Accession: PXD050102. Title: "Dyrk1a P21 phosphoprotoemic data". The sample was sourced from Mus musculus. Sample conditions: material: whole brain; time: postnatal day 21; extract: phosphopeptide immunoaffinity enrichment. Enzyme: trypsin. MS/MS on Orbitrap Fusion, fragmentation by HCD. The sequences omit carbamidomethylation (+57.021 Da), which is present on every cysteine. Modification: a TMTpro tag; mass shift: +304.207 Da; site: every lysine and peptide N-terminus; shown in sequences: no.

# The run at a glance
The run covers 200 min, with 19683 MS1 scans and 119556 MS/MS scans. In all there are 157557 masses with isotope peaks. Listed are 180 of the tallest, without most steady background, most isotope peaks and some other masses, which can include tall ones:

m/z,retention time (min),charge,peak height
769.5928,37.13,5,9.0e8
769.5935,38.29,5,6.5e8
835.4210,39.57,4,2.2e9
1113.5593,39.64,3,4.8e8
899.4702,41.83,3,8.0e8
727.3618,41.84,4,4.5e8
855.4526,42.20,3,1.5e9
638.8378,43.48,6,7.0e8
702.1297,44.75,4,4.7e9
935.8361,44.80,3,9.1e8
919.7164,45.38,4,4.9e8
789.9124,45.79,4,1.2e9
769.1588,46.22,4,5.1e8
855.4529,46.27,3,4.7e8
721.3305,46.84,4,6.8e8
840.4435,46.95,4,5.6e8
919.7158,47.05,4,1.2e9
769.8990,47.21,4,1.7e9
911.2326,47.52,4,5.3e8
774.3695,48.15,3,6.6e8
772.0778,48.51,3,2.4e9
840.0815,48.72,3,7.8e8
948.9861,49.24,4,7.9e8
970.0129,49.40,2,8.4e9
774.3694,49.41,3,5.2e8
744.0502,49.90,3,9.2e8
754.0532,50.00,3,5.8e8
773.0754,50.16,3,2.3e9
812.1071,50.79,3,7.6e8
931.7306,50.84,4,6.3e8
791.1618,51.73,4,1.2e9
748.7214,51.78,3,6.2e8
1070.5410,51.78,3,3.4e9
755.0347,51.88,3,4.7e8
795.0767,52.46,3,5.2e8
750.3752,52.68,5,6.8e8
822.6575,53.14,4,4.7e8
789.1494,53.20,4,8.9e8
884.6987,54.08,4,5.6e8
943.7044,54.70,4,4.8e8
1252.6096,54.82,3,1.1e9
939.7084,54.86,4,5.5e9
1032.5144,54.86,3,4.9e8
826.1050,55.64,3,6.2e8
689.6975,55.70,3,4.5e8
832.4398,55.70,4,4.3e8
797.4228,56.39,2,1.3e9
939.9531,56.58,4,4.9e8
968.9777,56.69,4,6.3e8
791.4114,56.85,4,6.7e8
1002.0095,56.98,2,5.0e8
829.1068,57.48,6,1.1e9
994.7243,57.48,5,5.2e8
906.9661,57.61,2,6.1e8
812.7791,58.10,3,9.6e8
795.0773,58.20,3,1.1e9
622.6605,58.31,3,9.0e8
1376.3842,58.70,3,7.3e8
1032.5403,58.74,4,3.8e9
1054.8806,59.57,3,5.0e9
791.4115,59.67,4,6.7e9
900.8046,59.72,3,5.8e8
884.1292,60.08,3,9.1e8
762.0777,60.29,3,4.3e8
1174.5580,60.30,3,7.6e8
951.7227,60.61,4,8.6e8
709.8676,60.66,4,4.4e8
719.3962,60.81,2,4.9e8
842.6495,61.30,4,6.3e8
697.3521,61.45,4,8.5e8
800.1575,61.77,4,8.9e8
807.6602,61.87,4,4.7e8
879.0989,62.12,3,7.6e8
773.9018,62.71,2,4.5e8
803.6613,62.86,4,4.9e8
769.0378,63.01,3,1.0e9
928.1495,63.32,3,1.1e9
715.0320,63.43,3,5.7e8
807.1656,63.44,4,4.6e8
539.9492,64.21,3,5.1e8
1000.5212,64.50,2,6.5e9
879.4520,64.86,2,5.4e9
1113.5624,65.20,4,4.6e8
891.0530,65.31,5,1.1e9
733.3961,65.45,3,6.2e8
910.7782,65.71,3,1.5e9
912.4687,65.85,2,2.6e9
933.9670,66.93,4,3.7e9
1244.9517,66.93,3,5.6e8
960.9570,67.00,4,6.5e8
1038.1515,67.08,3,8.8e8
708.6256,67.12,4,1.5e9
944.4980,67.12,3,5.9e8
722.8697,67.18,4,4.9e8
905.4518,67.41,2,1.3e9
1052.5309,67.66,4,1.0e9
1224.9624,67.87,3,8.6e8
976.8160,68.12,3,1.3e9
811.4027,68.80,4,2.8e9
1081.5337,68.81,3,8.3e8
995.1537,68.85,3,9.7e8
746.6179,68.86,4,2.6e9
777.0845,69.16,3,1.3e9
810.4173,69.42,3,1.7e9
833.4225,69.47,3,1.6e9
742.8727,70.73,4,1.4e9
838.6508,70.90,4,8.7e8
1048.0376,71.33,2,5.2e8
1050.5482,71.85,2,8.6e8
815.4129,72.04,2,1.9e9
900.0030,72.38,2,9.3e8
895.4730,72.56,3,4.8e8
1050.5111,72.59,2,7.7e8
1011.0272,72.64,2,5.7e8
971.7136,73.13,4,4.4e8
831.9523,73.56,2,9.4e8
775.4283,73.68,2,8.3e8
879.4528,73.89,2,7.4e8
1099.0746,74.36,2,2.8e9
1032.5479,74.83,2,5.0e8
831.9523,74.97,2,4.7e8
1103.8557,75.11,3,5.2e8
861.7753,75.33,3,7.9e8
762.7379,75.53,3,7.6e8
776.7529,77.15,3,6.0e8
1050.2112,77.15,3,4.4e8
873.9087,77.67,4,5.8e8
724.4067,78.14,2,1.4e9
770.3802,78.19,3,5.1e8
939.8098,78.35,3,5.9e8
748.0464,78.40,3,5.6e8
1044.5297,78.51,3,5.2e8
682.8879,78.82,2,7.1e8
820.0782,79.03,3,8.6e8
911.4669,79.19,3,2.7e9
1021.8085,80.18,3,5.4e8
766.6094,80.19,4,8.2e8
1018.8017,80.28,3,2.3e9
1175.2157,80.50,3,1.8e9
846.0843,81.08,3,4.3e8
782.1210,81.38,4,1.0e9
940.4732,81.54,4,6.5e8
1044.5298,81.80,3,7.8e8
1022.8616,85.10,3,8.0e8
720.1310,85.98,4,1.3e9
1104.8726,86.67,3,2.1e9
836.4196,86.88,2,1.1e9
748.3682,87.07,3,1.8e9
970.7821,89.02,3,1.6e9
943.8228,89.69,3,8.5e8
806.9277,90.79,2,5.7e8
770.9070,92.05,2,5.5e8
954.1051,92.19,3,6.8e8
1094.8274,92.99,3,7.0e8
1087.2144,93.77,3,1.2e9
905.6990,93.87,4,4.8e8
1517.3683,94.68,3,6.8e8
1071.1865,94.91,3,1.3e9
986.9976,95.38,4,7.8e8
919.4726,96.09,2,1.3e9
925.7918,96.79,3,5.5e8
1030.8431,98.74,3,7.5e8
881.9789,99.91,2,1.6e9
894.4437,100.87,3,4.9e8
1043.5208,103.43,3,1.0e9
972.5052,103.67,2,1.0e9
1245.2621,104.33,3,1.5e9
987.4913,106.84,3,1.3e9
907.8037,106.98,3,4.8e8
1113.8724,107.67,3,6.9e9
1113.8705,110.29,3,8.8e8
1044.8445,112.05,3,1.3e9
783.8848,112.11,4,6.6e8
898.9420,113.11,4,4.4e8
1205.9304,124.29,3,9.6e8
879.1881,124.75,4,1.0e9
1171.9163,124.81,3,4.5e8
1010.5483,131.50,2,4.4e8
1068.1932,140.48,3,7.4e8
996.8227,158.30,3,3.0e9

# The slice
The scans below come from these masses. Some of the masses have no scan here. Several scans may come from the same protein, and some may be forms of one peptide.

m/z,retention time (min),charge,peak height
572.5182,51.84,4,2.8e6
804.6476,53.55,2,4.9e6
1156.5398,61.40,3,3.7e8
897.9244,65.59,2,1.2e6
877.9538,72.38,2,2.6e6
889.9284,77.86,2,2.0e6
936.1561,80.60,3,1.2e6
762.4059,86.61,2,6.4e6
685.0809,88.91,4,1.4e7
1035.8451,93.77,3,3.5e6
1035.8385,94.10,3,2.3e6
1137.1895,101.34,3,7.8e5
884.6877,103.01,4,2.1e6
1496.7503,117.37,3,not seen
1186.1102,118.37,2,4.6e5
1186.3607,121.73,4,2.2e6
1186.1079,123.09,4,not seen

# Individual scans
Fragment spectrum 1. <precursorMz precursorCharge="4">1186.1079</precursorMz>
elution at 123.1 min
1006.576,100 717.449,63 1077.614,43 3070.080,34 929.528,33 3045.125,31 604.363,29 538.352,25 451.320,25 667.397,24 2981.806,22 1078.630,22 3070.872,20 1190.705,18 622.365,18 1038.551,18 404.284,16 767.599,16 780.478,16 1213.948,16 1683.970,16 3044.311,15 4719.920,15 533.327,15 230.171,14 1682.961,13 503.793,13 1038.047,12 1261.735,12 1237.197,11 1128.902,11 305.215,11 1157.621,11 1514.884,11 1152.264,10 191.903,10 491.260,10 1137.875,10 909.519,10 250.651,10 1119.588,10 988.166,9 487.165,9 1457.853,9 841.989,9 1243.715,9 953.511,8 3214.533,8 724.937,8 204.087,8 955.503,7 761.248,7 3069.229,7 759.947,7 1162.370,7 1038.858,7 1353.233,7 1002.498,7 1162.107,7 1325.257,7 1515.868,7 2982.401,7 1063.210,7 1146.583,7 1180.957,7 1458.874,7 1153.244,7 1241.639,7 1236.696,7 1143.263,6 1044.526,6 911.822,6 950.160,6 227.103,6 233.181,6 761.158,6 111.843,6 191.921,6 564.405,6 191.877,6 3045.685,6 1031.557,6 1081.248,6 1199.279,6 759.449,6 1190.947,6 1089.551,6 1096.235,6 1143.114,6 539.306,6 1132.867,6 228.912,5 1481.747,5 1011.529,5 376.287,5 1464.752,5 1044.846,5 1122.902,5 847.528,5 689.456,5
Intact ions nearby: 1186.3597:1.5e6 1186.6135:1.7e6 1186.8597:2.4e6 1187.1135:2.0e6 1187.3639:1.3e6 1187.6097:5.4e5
Best match: VEAIPNS[Phospho]KSEEETS[Phospho]PLVTHQNPAGPVAIAPELESK
Match probability: 35%
Could also be: VEAIPNSKS[Phospho]EEETS[Phospho]PLVTHQNPAGPVAIAPELESK, probability 30%; VEAIPNSKSEEET[Phospho]S[Phospho]PLVTHQNPAGPVAIAPELESK, probability 15%; VEAIPNS[Phospho]KS[Phospho]EEETSPLVTHQNPAGPVAIAPELESK, probability 5%
The site of the modification is ambiguous.
Fragment assignments for the first candidate: {"internal PE": 227.10, "whole tag": 305.22, "a1": 376.29, "b1": 404.28, "y1": 451.32, "y6 2+": 503.79, "b2": 533.33, "y2": 538.35, "y7 2+": 539.31, "b3": 604.36, "y9-H2O 2+": 622.37, "y3": 667.40, "a4": 689.46, "b4": 717.45, "y4": 780.48, "y14 2+": 841.99, "y5": 909.52, "y6": 1006.58, "y17 2+": 1031.56, "y7": 1077.61, "y8": 1190.71, "y21 2+": 1236.70, "y21 2+ iso1": 1237.20, "y9-H2O": 1243.72, "y9": 1261.74, "y11": 1457.85, "y12": 1514.88, "y14": 1682.96, "y14 iso1": 1683.97}

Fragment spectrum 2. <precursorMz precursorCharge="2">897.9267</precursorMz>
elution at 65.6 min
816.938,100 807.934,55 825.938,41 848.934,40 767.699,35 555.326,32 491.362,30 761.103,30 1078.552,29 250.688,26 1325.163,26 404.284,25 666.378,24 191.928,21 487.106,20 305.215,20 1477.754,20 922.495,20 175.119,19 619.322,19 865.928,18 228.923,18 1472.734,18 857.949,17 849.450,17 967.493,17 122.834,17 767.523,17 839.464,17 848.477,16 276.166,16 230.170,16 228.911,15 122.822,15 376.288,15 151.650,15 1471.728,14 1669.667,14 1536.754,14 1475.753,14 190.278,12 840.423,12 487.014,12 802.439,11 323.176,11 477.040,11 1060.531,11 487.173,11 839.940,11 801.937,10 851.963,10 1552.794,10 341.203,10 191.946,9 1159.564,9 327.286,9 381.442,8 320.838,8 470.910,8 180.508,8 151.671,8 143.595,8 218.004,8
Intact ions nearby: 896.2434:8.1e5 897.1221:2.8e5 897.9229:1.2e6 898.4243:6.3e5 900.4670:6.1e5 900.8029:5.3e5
Best match: VFDQQSS[Phospho]PM[Oxidation]VTR
Match probability: 90%
Could also be: VFDQQS[Phospho]SPM[Oxidation]VTR, probability 10%
The site of the modification is ambiguous.
Fragment assignments for the first candidate: {"y1": 175.12, "y2": 276.17, "whole tag": 305.22, "a1": 376.29, "b1": 404.28, "y5-CH4SO": 555.33, "y5": 619.32, "b3": 666.38, "parent-H3PO4 2+": 848.93, "parent-CH4SO 2+": 865.93, "b5": 922.50, "b7-H3PO4": 1078.55}

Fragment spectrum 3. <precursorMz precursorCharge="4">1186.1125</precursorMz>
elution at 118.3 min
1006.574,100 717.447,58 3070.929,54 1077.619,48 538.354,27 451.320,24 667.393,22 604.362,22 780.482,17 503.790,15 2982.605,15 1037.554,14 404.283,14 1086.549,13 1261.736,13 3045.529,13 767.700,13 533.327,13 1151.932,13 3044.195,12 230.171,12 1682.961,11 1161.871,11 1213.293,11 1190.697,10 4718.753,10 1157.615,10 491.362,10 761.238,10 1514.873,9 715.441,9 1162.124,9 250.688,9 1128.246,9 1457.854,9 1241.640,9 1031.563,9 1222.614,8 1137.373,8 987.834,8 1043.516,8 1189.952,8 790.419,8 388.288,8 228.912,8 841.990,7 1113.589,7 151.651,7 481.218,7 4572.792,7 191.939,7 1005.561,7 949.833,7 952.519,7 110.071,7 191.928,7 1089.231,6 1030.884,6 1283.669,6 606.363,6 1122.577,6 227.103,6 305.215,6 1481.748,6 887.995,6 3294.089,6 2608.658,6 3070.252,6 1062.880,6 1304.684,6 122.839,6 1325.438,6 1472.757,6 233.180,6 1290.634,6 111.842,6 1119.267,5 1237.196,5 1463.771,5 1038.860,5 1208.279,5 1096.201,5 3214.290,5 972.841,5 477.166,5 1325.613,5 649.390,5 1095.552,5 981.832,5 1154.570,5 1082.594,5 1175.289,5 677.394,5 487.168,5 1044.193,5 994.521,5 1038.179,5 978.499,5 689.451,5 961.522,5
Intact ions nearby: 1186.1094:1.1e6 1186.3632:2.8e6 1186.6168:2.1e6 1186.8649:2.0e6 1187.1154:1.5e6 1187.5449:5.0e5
Best match: VEAIPNS[Phospho]KSEEETS[Phospho]PLVTHQNPAGPVAIAPELESK
Match probability: 80%
Could also be: VEAIPNSKS[Phospho]EEETS[Phospho]PLVTHQNPAGPVAIAPELESK, probability 10%; VEAIPNS[Phospho]KSEEET[Phospho]SPLVTHQNPAGPVAIAPELESK, probability 5%
The site of the modification is ambiguous.
Fragment assignments for the first candidate: {"immonium H": 110.07, "internal PE": 227.10, "whole tag": 305.22, "b1": 404.28, "y1": 451.32, "internal THQN": 481.22, "y6 2+": 503.79, "b2": 533.33, "y2": 538.35, "b3": 604.36, "y3-H2O": 649.39, "y3": 667.39, "a4": 689.45, "b8-H3PO4 2+": 715.44, "b4": 717.45, "y4": 780.48, "y14 2+": 841.99, "b11-H3PO4 2+": 888.00, "b12-H3PO4 2+": 952.52, "y6": 1006.57, "y17 2+": 1031.56, "b13-NH3 2+": 1043.52, "y7": 1077.62, "b14-H3PO4 2+": 1086.55, "b7": 1095.55, "y8": 1190.70, "y9": 1261.74, "y11": 1457.85, "y12": 1514.87, "y14": 1682.96}

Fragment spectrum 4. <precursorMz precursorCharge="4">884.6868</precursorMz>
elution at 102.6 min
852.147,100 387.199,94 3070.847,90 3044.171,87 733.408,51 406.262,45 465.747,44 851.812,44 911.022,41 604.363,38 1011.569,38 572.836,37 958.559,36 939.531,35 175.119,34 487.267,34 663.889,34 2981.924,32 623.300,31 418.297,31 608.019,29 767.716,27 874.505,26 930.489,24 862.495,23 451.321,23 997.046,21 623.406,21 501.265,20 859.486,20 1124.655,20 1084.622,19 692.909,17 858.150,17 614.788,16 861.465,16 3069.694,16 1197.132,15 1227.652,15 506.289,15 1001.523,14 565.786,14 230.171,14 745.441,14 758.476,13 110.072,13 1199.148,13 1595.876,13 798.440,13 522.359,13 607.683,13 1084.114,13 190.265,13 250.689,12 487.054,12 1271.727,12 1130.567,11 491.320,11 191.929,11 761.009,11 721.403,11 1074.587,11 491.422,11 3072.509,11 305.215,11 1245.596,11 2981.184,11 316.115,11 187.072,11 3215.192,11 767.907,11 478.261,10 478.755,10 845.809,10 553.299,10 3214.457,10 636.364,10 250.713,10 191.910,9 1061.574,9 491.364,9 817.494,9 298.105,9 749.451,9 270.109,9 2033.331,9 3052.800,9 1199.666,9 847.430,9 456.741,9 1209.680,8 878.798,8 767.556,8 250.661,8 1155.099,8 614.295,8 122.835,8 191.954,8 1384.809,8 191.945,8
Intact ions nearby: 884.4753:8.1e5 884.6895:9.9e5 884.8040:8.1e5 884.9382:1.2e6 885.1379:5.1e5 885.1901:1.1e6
Best match: IGEEQS[Phospho]AEDAEDGPPELLFIHGGHTAK
Match probability: 99%
Fragment assignments: {"immonium H": 110.07, "internal DGP": 270.11, "internal GEE-H2O": 298.11, "whole tag": 305.22, "internal GEE": 316.12, "b1": 418.30, "y1": 451.32, "y7 2+": 506.29, "y2": 522.36, "b3": 604.36, "y14 3+": 607.68, "y3": 623.41, "y9 2+": 636.36, "y10 2+": 692.91, "b4": 733.41, "y11 2+": 749.45, "y5": 817.49, "b5": 861.47, "y13 2+": 862.50, "y6": 874.51, "y14 2+": 911.02, "b6-H3PO4": 930.49, "y15 2+": 939.53, "y16 2+": 997.05, "b7-H3PO4": 1001.52, "y7": 1011.57, "y17 2+": 1061.57, "y8": 1124.66, "b8-H3PO4": 1130.57, "b9-H3PO4": 1245.60, "y9": 1271.73, "y10": 1384.81}

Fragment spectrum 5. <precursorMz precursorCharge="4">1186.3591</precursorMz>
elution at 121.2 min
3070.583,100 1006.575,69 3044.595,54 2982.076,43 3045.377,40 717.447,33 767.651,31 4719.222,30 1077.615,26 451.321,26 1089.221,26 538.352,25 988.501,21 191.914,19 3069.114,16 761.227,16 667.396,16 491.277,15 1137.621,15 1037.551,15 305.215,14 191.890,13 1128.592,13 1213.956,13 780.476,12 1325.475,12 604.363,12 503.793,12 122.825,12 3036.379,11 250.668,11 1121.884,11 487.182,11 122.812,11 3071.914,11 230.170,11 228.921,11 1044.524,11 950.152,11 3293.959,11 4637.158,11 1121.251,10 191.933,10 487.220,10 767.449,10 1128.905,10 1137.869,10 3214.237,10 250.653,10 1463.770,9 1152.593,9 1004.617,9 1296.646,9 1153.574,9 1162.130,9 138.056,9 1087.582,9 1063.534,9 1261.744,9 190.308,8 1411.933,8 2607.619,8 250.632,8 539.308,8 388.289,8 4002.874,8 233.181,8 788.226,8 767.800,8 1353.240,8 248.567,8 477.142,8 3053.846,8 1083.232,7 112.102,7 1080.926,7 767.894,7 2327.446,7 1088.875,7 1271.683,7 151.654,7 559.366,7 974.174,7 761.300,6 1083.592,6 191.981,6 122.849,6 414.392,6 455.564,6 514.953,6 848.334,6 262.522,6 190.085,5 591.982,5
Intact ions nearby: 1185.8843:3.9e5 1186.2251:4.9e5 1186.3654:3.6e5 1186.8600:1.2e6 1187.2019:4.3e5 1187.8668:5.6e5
Best match: VEAIPNS[Phospho]KSEEETS[Phospho]PLVTHQNPAGPVAIAPELESK with an M+1 precursor
Match probability: 20%
Could also be: VEAIPNSKS[Phospho]EEETS[Phospho]PLVTHQNPAGPVAIAPELESK with an M+1 precursor, probability 20%; VEAIPNSKSEEET[Phospho]S[Phospho]PLVTHQNPAGPVAIAPELESK with an M+1 precursor, probability 10%; VEAIPNSKSEEETS[Phospho]PLVT[Phospho]HQNPAGPVAIAPELESK with an M+1 precursor, probability 10%
The site of the modification is ambiguous.
Fragment assignments for the first candidate: {"whole tag": 305.22, "y1": 451.32, "y6 2+": 503.79, "y2": 538.35, "y7 2+": 539.31, "b3": 604.36, "y3": 667.40, "b4": 717.45, "y4": 780.48, "y6": 1006.58, "y7": 1077.62, "y9": 1261.74}

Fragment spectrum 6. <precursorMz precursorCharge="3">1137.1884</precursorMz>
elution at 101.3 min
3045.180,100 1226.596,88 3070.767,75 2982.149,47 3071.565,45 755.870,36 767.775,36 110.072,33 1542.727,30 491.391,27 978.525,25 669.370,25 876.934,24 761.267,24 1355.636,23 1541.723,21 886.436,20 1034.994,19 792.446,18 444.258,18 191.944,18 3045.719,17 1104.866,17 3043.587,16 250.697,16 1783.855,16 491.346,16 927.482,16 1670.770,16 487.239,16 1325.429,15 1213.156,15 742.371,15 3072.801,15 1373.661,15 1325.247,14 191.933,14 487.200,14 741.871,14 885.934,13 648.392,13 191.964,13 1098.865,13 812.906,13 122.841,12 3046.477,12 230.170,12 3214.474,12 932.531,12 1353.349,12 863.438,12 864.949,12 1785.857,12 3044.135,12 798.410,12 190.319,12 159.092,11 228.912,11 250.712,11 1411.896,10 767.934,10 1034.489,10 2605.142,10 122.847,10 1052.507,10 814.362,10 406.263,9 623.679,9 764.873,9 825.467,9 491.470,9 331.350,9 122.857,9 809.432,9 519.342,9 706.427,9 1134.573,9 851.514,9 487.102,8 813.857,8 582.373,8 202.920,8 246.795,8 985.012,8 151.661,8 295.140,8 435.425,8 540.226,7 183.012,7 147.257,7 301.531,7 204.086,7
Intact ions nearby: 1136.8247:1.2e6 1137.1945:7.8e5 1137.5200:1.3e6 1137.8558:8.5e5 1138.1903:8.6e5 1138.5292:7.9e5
Best match: TELGSWS[Phospho]SQEHLEWEPACQTPQPTAR
Match probability: 45%
Could also be: TELGSWSS[Phospho]QEHLEWEPACQTPQPTAR, probability 40%
The site of the modification is ambiguous.
Fragment assignments for the first candidate: {"immonium H": 110.07, "immonium W": 159.09, "b1": 406.26, "y4": 444.26, "internal CQTP": 487.20, "b3": 648.39, "y6": 669.37, "b11-H3PO4 2+": 764.87, "b5": 792.45, "b11 2+": 813.86, "b11 2+ iso1": 814.36, "b13-H3PO4 2+": 885.93, "b13-H3PO4 2+ iso1": 886.44, "b6": 978.53, "b8-H3PO4": 1134.57, "y11": 1226.60, "y12": 1355.64, "y13": 1541.72, "y13 iso1": 1542.73, "y14": 1670.77, "y15": 1783.86}

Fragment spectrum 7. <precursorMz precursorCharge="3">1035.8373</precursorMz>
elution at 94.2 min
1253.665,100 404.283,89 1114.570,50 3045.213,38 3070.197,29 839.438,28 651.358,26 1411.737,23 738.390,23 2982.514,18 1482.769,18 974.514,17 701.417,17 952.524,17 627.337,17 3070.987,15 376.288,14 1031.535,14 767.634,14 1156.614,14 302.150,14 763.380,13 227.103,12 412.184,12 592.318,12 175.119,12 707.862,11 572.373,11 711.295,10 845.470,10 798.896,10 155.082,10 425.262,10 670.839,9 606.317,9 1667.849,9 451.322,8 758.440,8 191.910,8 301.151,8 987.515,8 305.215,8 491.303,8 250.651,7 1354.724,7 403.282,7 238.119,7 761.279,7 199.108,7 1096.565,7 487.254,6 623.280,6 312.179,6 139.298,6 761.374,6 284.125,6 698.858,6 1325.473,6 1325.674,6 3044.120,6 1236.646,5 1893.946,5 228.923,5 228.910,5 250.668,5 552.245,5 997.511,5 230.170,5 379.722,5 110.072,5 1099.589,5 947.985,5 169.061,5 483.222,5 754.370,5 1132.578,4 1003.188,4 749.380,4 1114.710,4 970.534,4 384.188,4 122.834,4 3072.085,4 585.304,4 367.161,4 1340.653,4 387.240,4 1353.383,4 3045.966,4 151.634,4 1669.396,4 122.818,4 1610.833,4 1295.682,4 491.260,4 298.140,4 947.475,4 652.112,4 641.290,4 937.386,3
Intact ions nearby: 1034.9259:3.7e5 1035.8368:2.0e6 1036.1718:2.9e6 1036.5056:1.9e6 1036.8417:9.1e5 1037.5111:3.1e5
Best match: VPAEGSEGT[Phospho]PEGQAGTPGFLTSPELHR
Match probability: 99%
Fragment assignments: {"immonium H": 110.07, "internal PG": 155.08, "y1": 175.12, "internal TP": 199.11, "internal PE": 227.10, "internal PEG": 284.13, "internal PAE": 298.14, "internal PGF": 302.15, "whole tag": 305.22, "y2": 312.18, "a1": 376.29, "b1": 404.28, "internal PEGQ": 412.18, "y3": 425.26, "internal PEGQA": 483.22, "b3": 572.37, "y11 2+": 627.34, "y5": 651.36, "b4": 701.42, "y6": 738.39, "b5": 758.44, "y7": 839.44, "b6": 845.47, "y18 2+": 947.48, "y8": 952.52, "b7": 974.51, "b8": 1031.54, "y9": 1099.59, "b9-H3PO4": 1114.57, "y10": 1156.61, "y11-NH3": 1236.65, "y11": 1253.67, "y12": 1354.72, "y13": 1411.74, "y14": 1482.77, "y15": 1610.83, "y16": 1667.85, "y18": 1893.95}

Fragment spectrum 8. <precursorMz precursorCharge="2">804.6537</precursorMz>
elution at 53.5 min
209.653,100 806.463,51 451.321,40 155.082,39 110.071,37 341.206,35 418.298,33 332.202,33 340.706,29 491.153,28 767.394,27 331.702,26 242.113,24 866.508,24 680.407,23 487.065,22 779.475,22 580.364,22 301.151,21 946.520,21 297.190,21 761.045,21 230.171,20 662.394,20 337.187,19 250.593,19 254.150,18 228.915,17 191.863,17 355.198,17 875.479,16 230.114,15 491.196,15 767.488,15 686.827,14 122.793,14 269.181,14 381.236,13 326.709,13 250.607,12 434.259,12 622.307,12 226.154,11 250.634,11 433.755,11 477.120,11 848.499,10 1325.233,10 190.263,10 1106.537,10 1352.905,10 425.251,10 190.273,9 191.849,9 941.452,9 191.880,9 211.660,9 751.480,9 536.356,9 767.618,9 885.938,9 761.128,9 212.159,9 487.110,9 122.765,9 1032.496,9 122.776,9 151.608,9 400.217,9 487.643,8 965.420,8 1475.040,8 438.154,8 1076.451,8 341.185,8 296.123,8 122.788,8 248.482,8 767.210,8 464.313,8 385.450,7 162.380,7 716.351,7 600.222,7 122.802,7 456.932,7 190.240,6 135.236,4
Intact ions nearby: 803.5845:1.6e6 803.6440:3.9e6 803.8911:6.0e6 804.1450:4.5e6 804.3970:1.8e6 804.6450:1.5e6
Best match: unknown

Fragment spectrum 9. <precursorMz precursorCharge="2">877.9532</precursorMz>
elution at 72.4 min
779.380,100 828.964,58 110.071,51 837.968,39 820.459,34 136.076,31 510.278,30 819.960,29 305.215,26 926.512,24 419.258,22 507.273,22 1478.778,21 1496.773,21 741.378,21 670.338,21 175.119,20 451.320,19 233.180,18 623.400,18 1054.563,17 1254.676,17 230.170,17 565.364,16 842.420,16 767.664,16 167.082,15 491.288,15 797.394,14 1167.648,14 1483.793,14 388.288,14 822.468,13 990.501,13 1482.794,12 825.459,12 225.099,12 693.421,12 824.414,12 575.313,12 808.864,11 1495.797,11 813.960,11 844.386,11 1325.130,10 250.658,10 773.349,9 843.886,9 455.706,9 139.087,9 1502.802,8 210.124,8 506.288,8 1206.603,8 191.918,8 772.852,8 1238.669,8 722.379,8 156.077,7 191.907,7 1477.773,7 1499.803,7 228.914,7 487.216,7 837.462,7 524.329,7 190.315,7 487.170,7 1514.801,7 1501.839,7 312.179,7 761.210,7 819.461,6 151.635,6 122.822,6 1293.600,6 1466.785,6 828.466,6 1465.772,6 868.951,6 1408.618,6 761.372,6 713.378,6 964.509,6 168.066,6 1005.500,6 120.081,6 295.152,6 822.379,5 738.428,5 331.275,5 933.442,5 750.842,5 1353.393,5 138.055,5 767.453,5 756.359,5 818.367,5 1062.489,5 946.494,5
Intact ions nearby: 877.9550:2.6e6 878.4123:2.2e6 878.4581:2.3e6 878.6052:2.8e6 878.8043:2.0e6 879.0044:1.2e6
Best match: NSS[Phospho]FLEQNK
Match probability: 95%
Fragment assignments: {"immonium F": 120.08, "whole tag": 305.22, "b1": 419.26, "y1": 451.32, "b2": 506.29, "y2": 565.36, "b3-H3PO4": 575.31, "y3": 693.42, "b4-H3PO4": 722.38, "y4": 822.47, "parent-H3PO4 2+": 828.96, "parent-H2O 2+": 868.95, "b5": 933.44, "b6-H3PO4": 964.51, "b6": 1062.49, "b8-H3PO4": 1206.60, "y8-H3PO4": 1238.67}

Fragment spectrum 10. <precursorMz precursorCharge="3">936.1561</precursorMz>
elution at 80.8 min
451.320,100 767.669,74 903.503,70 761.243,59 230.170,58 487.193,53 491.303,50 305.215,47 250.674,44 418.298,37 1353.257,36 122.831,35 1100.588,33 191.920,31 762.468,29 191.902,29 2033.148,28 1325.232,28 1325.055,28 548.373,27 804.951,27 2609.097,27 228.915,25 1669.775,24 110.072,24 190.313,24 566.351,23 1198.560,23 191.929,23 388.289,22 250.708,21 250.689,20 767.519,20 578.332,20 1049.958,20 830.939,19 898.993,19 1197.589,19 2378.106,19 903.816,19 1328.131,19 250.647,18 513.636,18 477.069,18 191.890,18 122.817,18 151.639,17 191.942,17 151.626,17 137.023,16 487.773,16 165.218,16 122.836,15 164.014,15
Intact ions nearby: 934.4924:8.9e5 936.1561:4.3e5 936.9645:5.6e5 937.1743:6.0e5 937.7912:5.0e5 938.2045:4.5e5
Best match: LCPADDSIKPGDS[Phospho]PVDK
Match probability: 90%
Fragment assignments: {"whole tag": 305.22, "b1": 418.30, "y1": 451.32, "y2": 566.35, "b2": 578.33, "y4": 762.47, "b9 2+": 804.95, "parent-H3PO4 3+": 903.50, "y8-H3PO4": 1100.59, "y8": 1198.56}

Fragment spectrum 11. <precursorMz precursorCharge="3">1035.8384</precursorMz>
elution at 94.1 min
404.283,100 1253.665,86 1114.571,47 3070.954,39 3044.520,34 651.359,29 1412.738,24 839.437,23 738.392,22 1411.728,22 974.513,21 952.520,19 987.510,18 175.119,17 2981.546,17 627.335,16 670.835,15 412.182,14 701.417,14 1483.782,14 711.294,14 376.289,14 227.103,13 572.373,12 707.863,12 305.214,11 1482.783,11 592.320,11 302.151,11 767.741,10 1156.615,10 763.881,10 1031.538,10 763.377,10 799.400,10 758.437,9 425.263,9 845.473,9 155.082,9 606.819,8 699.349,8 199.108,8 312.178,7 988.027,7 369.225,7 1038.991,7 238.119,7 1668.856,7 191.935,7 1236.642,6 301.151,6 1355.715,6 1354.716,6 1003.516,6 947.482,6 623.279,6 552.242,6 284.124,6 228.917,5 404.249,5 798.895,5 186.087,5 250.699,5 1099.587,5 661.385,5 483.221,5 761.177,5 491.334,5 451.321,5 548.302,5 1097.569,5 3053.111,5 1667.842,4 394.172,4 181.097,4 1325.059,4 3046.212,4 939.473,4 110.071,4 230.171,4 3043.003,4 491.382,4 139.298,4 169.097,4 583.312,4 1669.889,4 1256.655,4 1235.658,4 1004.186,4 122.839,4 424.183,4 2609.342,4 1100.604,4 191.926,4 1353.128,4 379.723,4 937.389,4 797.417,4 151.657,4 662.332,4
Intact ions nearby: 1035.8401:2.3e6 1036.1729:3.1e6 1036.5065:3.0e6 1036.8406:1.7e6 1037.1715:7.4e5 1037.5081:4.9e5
The same precursor as scan 7 and at about the same time. The peaks in common include that scan's y10, y11, y11 2+, y12, y13, y14, y16 and y18 2+.
Best match: VPAEGSEGT[Phospho]PEGQAGTPGFLTSPELHR
Match probability: 99%
Fragment assignments: {"immonium H": 110.07, "internal PG": 155.08, "internal PA": 169.10, "y1": 175.12, "internal TP-H2O": 181.10, "internal GQ": 186.09, "internal TP": 199.11, "internal PE": 227.10, "internal PEG": 284.12, "internal PGF": 302.15, "whole tag": 305.21, "y2": 312.18, "a1": 376.29, "b1": 404.28, "internal PEGQ": 412.18, "y3": 425.26, "internal PEGQA": 483.22, "b3": 572.37, "y11 2+": 627.34, "y5": 651.36, "b4": 701.42, "y6": 738.39, "b5": 758.44, "y7": 839.44, "b6": 845.47, "y18 2+": 947.48, "y8": 952.52, "b7": 974.51, "b8": 1031.54, "y9": 1099.59, "b9-H3PO4": 1114.57, "y10": 1156.62, "y11-H2O": 1235.66, "y11-NH3": 1236.64, "y11": 1253.67, "y12": 1354.72, "y12 iso1": 1355.72, "y13": 1411.73, "y13 iso1": 1412.74, "y14": 1482.78, "y14 iso1": 1483.78, "y16": 1667.84, "y16 iso1": 1668.86}

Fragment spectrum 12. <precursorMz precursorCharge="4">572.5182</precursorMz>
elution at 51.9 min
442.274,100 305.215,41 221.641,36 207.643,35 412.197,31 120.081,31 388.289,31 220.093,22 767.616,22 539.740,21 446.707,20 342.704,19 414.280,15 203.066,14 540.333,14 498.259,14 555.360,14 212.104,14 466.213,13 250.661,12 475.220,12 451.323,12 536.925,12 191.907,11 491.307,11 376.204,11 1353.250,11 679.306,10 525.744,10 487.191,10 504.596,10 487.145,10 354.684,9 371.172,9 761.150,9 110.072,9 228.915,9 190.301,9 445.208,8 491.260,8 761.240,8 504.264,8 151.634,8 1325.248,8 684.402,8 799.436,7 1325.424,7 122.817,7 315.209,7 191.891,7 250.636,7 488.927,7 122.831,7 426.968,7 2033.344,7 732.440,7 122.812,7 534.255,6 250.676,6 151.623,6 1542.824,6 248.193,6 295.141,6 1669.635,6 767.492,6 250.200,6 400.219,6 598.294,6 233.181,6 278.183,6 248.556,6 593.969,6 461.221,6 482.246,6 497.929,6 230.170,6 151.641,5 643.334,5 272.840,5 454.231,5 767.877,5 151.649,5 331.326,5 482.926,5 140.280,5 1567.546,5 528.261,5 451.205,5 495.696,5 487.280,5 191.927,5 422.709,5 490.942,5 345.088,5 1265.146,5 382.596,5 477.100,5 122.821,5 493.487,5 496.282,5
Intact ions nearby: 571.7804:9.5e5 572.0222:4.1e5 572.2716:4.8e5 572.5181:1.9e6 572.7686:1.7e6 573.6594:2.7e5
Best match: HLEDS[Phospho]LEDY[Phospho]NRK
Match probability: 90%
Fragment assignments: {"immonium H": 110.07, "b1 2+": 221.64, "b2 2+": 278.18, "whole tag": 305.22, "b3 2+": 342.70, "b4 2+": 400.22, "a1": 414.28, "b1": 442.27, "y1": 451.32, "b2": 555.36, "b3": 684.40, "b4": 799.44}

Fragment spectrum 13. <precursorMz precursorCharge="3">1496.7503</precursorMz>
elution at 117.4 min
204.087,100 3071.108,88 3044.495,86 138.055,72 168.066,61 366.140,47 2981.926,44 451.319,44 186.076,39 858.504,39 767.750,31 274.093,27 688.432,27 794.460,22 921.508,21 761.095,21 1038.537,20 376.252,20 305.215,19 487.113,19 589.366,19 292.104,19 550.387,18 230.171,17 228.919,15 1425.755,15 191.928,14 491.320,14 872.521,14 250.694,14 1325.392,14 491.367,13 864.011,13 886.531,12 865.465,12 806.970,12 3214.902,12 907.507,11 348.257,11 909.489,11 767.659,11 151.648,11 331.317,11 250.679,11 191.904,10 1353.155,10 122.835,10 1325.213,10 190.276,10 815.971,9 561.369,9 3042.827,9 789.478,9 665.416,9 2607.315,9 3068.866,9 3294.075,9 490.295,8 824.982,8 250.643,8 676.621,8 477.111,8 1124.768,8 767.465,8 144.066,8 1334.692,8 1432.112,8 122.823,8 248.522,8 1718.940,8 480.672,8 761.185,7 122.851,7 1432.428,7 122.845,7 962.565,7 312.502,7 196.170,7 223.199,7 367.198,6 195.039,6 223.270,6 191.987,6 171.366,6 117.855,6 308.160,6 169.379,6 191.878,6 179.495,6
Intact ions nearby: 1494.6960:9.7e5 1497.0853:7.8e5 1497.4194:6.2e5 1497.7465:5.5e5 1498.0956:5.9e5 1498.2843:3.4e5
Best match: ANVVTS[Phospho]PKENIPT[Phospho]PALESTESSNTTIEDEDVK
Match probability: 30%
Could also be: ANVVTS[Phospho]PKENIPTPALESTES[Phospho]SNTTIEDEDVK, probability 15%; ANVVTS[Phospho]PKENIPTPALES[Phospho]TESSNTTIEDEDVK, probability 15%; ANVVTS[Phospho]PKENIPTPALESTESS[Phospho]NTTIEDEDVK, probability 10%
The site of the modification is ambiguous.
Fragment assignments for the first candidate: {"whole tag": 305.22, "a1": 348.26, "b1": 376.25, "y1": 451.32, "b2": 490.30, "y2": 550.39, "a3": 561.37, "b3": 589.37, "y3": 665.42, "b4": 688.43, "b5": 789.48, "y4": 794.46, "b10-H3PO4 2+": 815.97, "b6-H3PO4": 858.50, "b11-H3PO4 2+": 872.52, "internal PKENI": 886.53, "y5": 909.49, "b11 2+": 921.51, "y6": 1038.54}

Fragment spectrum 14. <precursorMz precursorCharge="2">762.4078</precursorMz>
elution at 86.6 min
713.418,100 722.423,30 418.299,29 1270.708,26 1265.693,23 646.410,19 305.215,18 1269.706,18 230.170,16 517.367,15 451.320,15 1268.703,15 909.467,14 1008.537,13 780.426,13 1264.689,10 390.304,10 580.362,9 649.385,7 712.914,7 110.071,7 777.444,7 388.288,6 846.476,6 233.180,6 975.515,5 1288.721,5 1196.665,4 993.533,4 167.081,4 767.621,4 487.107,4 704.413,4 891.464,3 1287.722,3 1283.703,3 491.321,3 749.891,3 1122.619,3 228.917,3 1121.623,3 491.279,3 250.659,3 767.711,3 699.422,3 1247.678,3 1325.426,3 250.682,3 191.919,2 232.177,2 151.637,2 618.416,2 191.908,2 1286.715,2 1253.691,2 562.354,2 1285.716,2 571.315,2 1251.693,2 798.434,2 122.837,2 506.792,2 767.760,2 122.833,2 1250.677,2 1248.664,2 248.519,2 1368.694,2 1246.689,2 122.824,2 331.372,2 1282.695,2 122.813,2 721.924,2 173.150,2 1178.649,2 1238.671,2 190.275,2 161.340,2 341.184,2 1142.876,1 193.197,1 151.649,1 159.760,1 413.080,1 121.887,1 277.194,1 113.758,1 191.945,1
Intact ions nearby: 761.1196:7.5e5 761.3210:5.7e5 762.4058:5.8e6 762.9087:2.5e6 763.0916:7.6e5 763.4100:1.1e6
Best match: LVEMS[Phospho]EK
Match probability: 90%
Fragment assignments: {"whole tag": 305.22, "a1": 390.30, "b1": 418.30, "y1": 451.32, "b2": 517.37, "y2-H2O": 562.35, "y2": 580.36, "a3": 618.42, "b3": 646.41, "y3-H3PO4": 649.39, "parent-H3PO4 2+": 713.42, "b4": 777.44, "y4-H3PO4": 780.43, "b5-H3PO4": 846.48, "y5-H3PO4": 909.47, "b6-H3PO4": 975.52, "y6-H3PO4": 1008.54}

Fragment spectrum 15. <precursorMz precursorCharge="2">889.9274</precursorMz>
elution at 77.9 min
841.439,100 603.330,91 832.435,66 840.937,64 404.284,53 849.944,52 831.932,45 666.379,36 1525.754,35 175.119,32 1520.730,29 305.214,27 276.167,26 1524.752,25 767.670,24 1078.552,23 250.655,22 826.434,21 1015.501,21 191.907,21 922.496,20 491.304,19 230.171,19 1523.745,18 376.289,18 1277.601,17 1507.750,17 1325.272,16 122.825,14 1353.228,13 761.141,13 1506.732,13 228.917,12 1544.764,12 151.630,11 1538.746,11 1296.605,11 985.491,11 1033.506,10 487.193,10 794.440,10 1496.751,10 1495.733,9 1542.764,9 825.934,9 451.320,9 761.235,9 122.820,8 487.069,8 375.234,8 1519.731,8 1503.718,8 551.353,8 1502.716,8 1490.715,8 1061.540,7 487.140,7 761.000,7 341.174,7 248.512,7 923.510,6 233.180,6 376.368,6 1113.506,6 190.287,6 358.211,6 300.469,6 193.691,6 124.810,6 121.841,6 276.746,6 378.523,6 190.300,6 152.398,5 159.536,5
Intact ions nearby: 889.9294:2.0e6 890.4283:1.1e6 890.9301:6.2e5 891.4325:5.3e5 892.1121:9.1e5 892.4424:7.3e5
Against scan 2, this peptide measures about 16.00 Da lighter. The peaks in common include scan 2's b1, b3, b5, y1 and y2. Moved by the same mass: scan 2's y5 to 603.33.
Best match: VFDQQSS[Phospho]PMVTR
Match probability: 85%
Could also be: VFDQQS[Phospho]SPMVTR, probability 15%
The site of the modification is ambiguous.
Fragment assignments for the first candidate: {"y1": 175.12, "y2": 276.17, "whole tag": 305.21, "y3-NH3": 358.21, "y3": 375.23, "a1": 376.29, "b1": 404.28, "b2": 551.35, "y5": 603.33, "b3": 666.38, "b4": 794.44, "parent-H3PO4 2+": 840.94, "parent-H3PO4 2+ iso1": 841.44, "b5": 922.50, "y9-H3PO4": 1015.50, "b7-H3PO4": 1078.55, "y11-H3PO4": 1277.60}

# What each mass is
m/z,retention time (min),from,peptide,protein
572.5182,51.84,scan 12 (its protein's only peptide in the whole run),HLEDS[Phospho]LEDY[Phospho]NRK,Cep290 (rests on one peptide)
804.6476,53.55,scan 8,unassigned,-
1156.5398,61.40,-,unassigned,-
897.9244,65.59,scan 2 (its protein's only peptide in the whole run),VFDQQSS[Phospho]PM[Oxidation]VTR (site uncertain),Inppl1 (rests on one peptide)
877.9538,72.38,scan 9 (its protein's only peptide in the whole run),NSS[Phospho]FLEQNK,Map4 (or a close relative) (rests on one peptide)
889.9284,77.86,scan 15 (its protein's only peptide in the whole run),VFDQQSS[Phospho]PMVTR (site uncertain),Inppl1 (rests on one peptide)
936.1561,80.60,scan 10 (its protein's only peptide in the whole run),LCPADDSIKPGDS[Phospho]PVDK,Upf3b (rests on one peptide)
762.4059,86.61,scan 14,LVEMS[Phospho]EK,Armcx3 (or a close relative)
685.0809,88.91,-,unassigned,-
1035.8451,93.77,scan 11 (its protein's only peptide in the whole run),VPAEGSEGT[Phospho]PEGQAGTPGFLTSPELHR,Epg5 (rests on one peptide)
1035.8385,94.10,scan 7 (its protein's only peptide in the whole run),VPAEGSEGT[Phospho]PEGQAGTPGFLTSPELHR,Epg5 (rests on one peptide)
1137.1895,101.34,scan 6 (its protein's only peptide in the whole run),TELGSWS[Phospho]SQEHLEWEPACQTPQPTAR (site uncertain),Kifc3 (rests on one peptide)
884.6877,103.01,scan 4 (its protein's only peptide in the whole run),IGEEQS[Phospho]AEDAEDGPPELLFIHGGHTAK,Rbbp7 (rests on one peptide)
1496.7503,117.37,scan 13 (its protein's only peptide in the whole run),ANVVTS[Phospho]PKENIPT[Phospho]PALESTESSNTTIEDEDVK (only a guess),"Camk2d, if the peptide is right (rests on one peptide)"
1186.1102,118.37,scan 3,VEAIPNS[Phospho]KSEEETS[Phospho]PLVTHQNPAGPVAIAPELESK (site uncertain),Slc1a4
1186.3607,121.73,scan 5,VEAIPNS[Phospho]KSEEETS[Phospho]PLVTHQNPAGPVAIAPELESK with an M+1 precursor (only a guess),"Slc1a4, if the peptide is right"
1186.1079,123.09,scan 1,VEAIPNS[Phospho]KSEEETS[Phospho]PLVTHQNPAGPVAIAPELESK (site uncertain),Slc1a4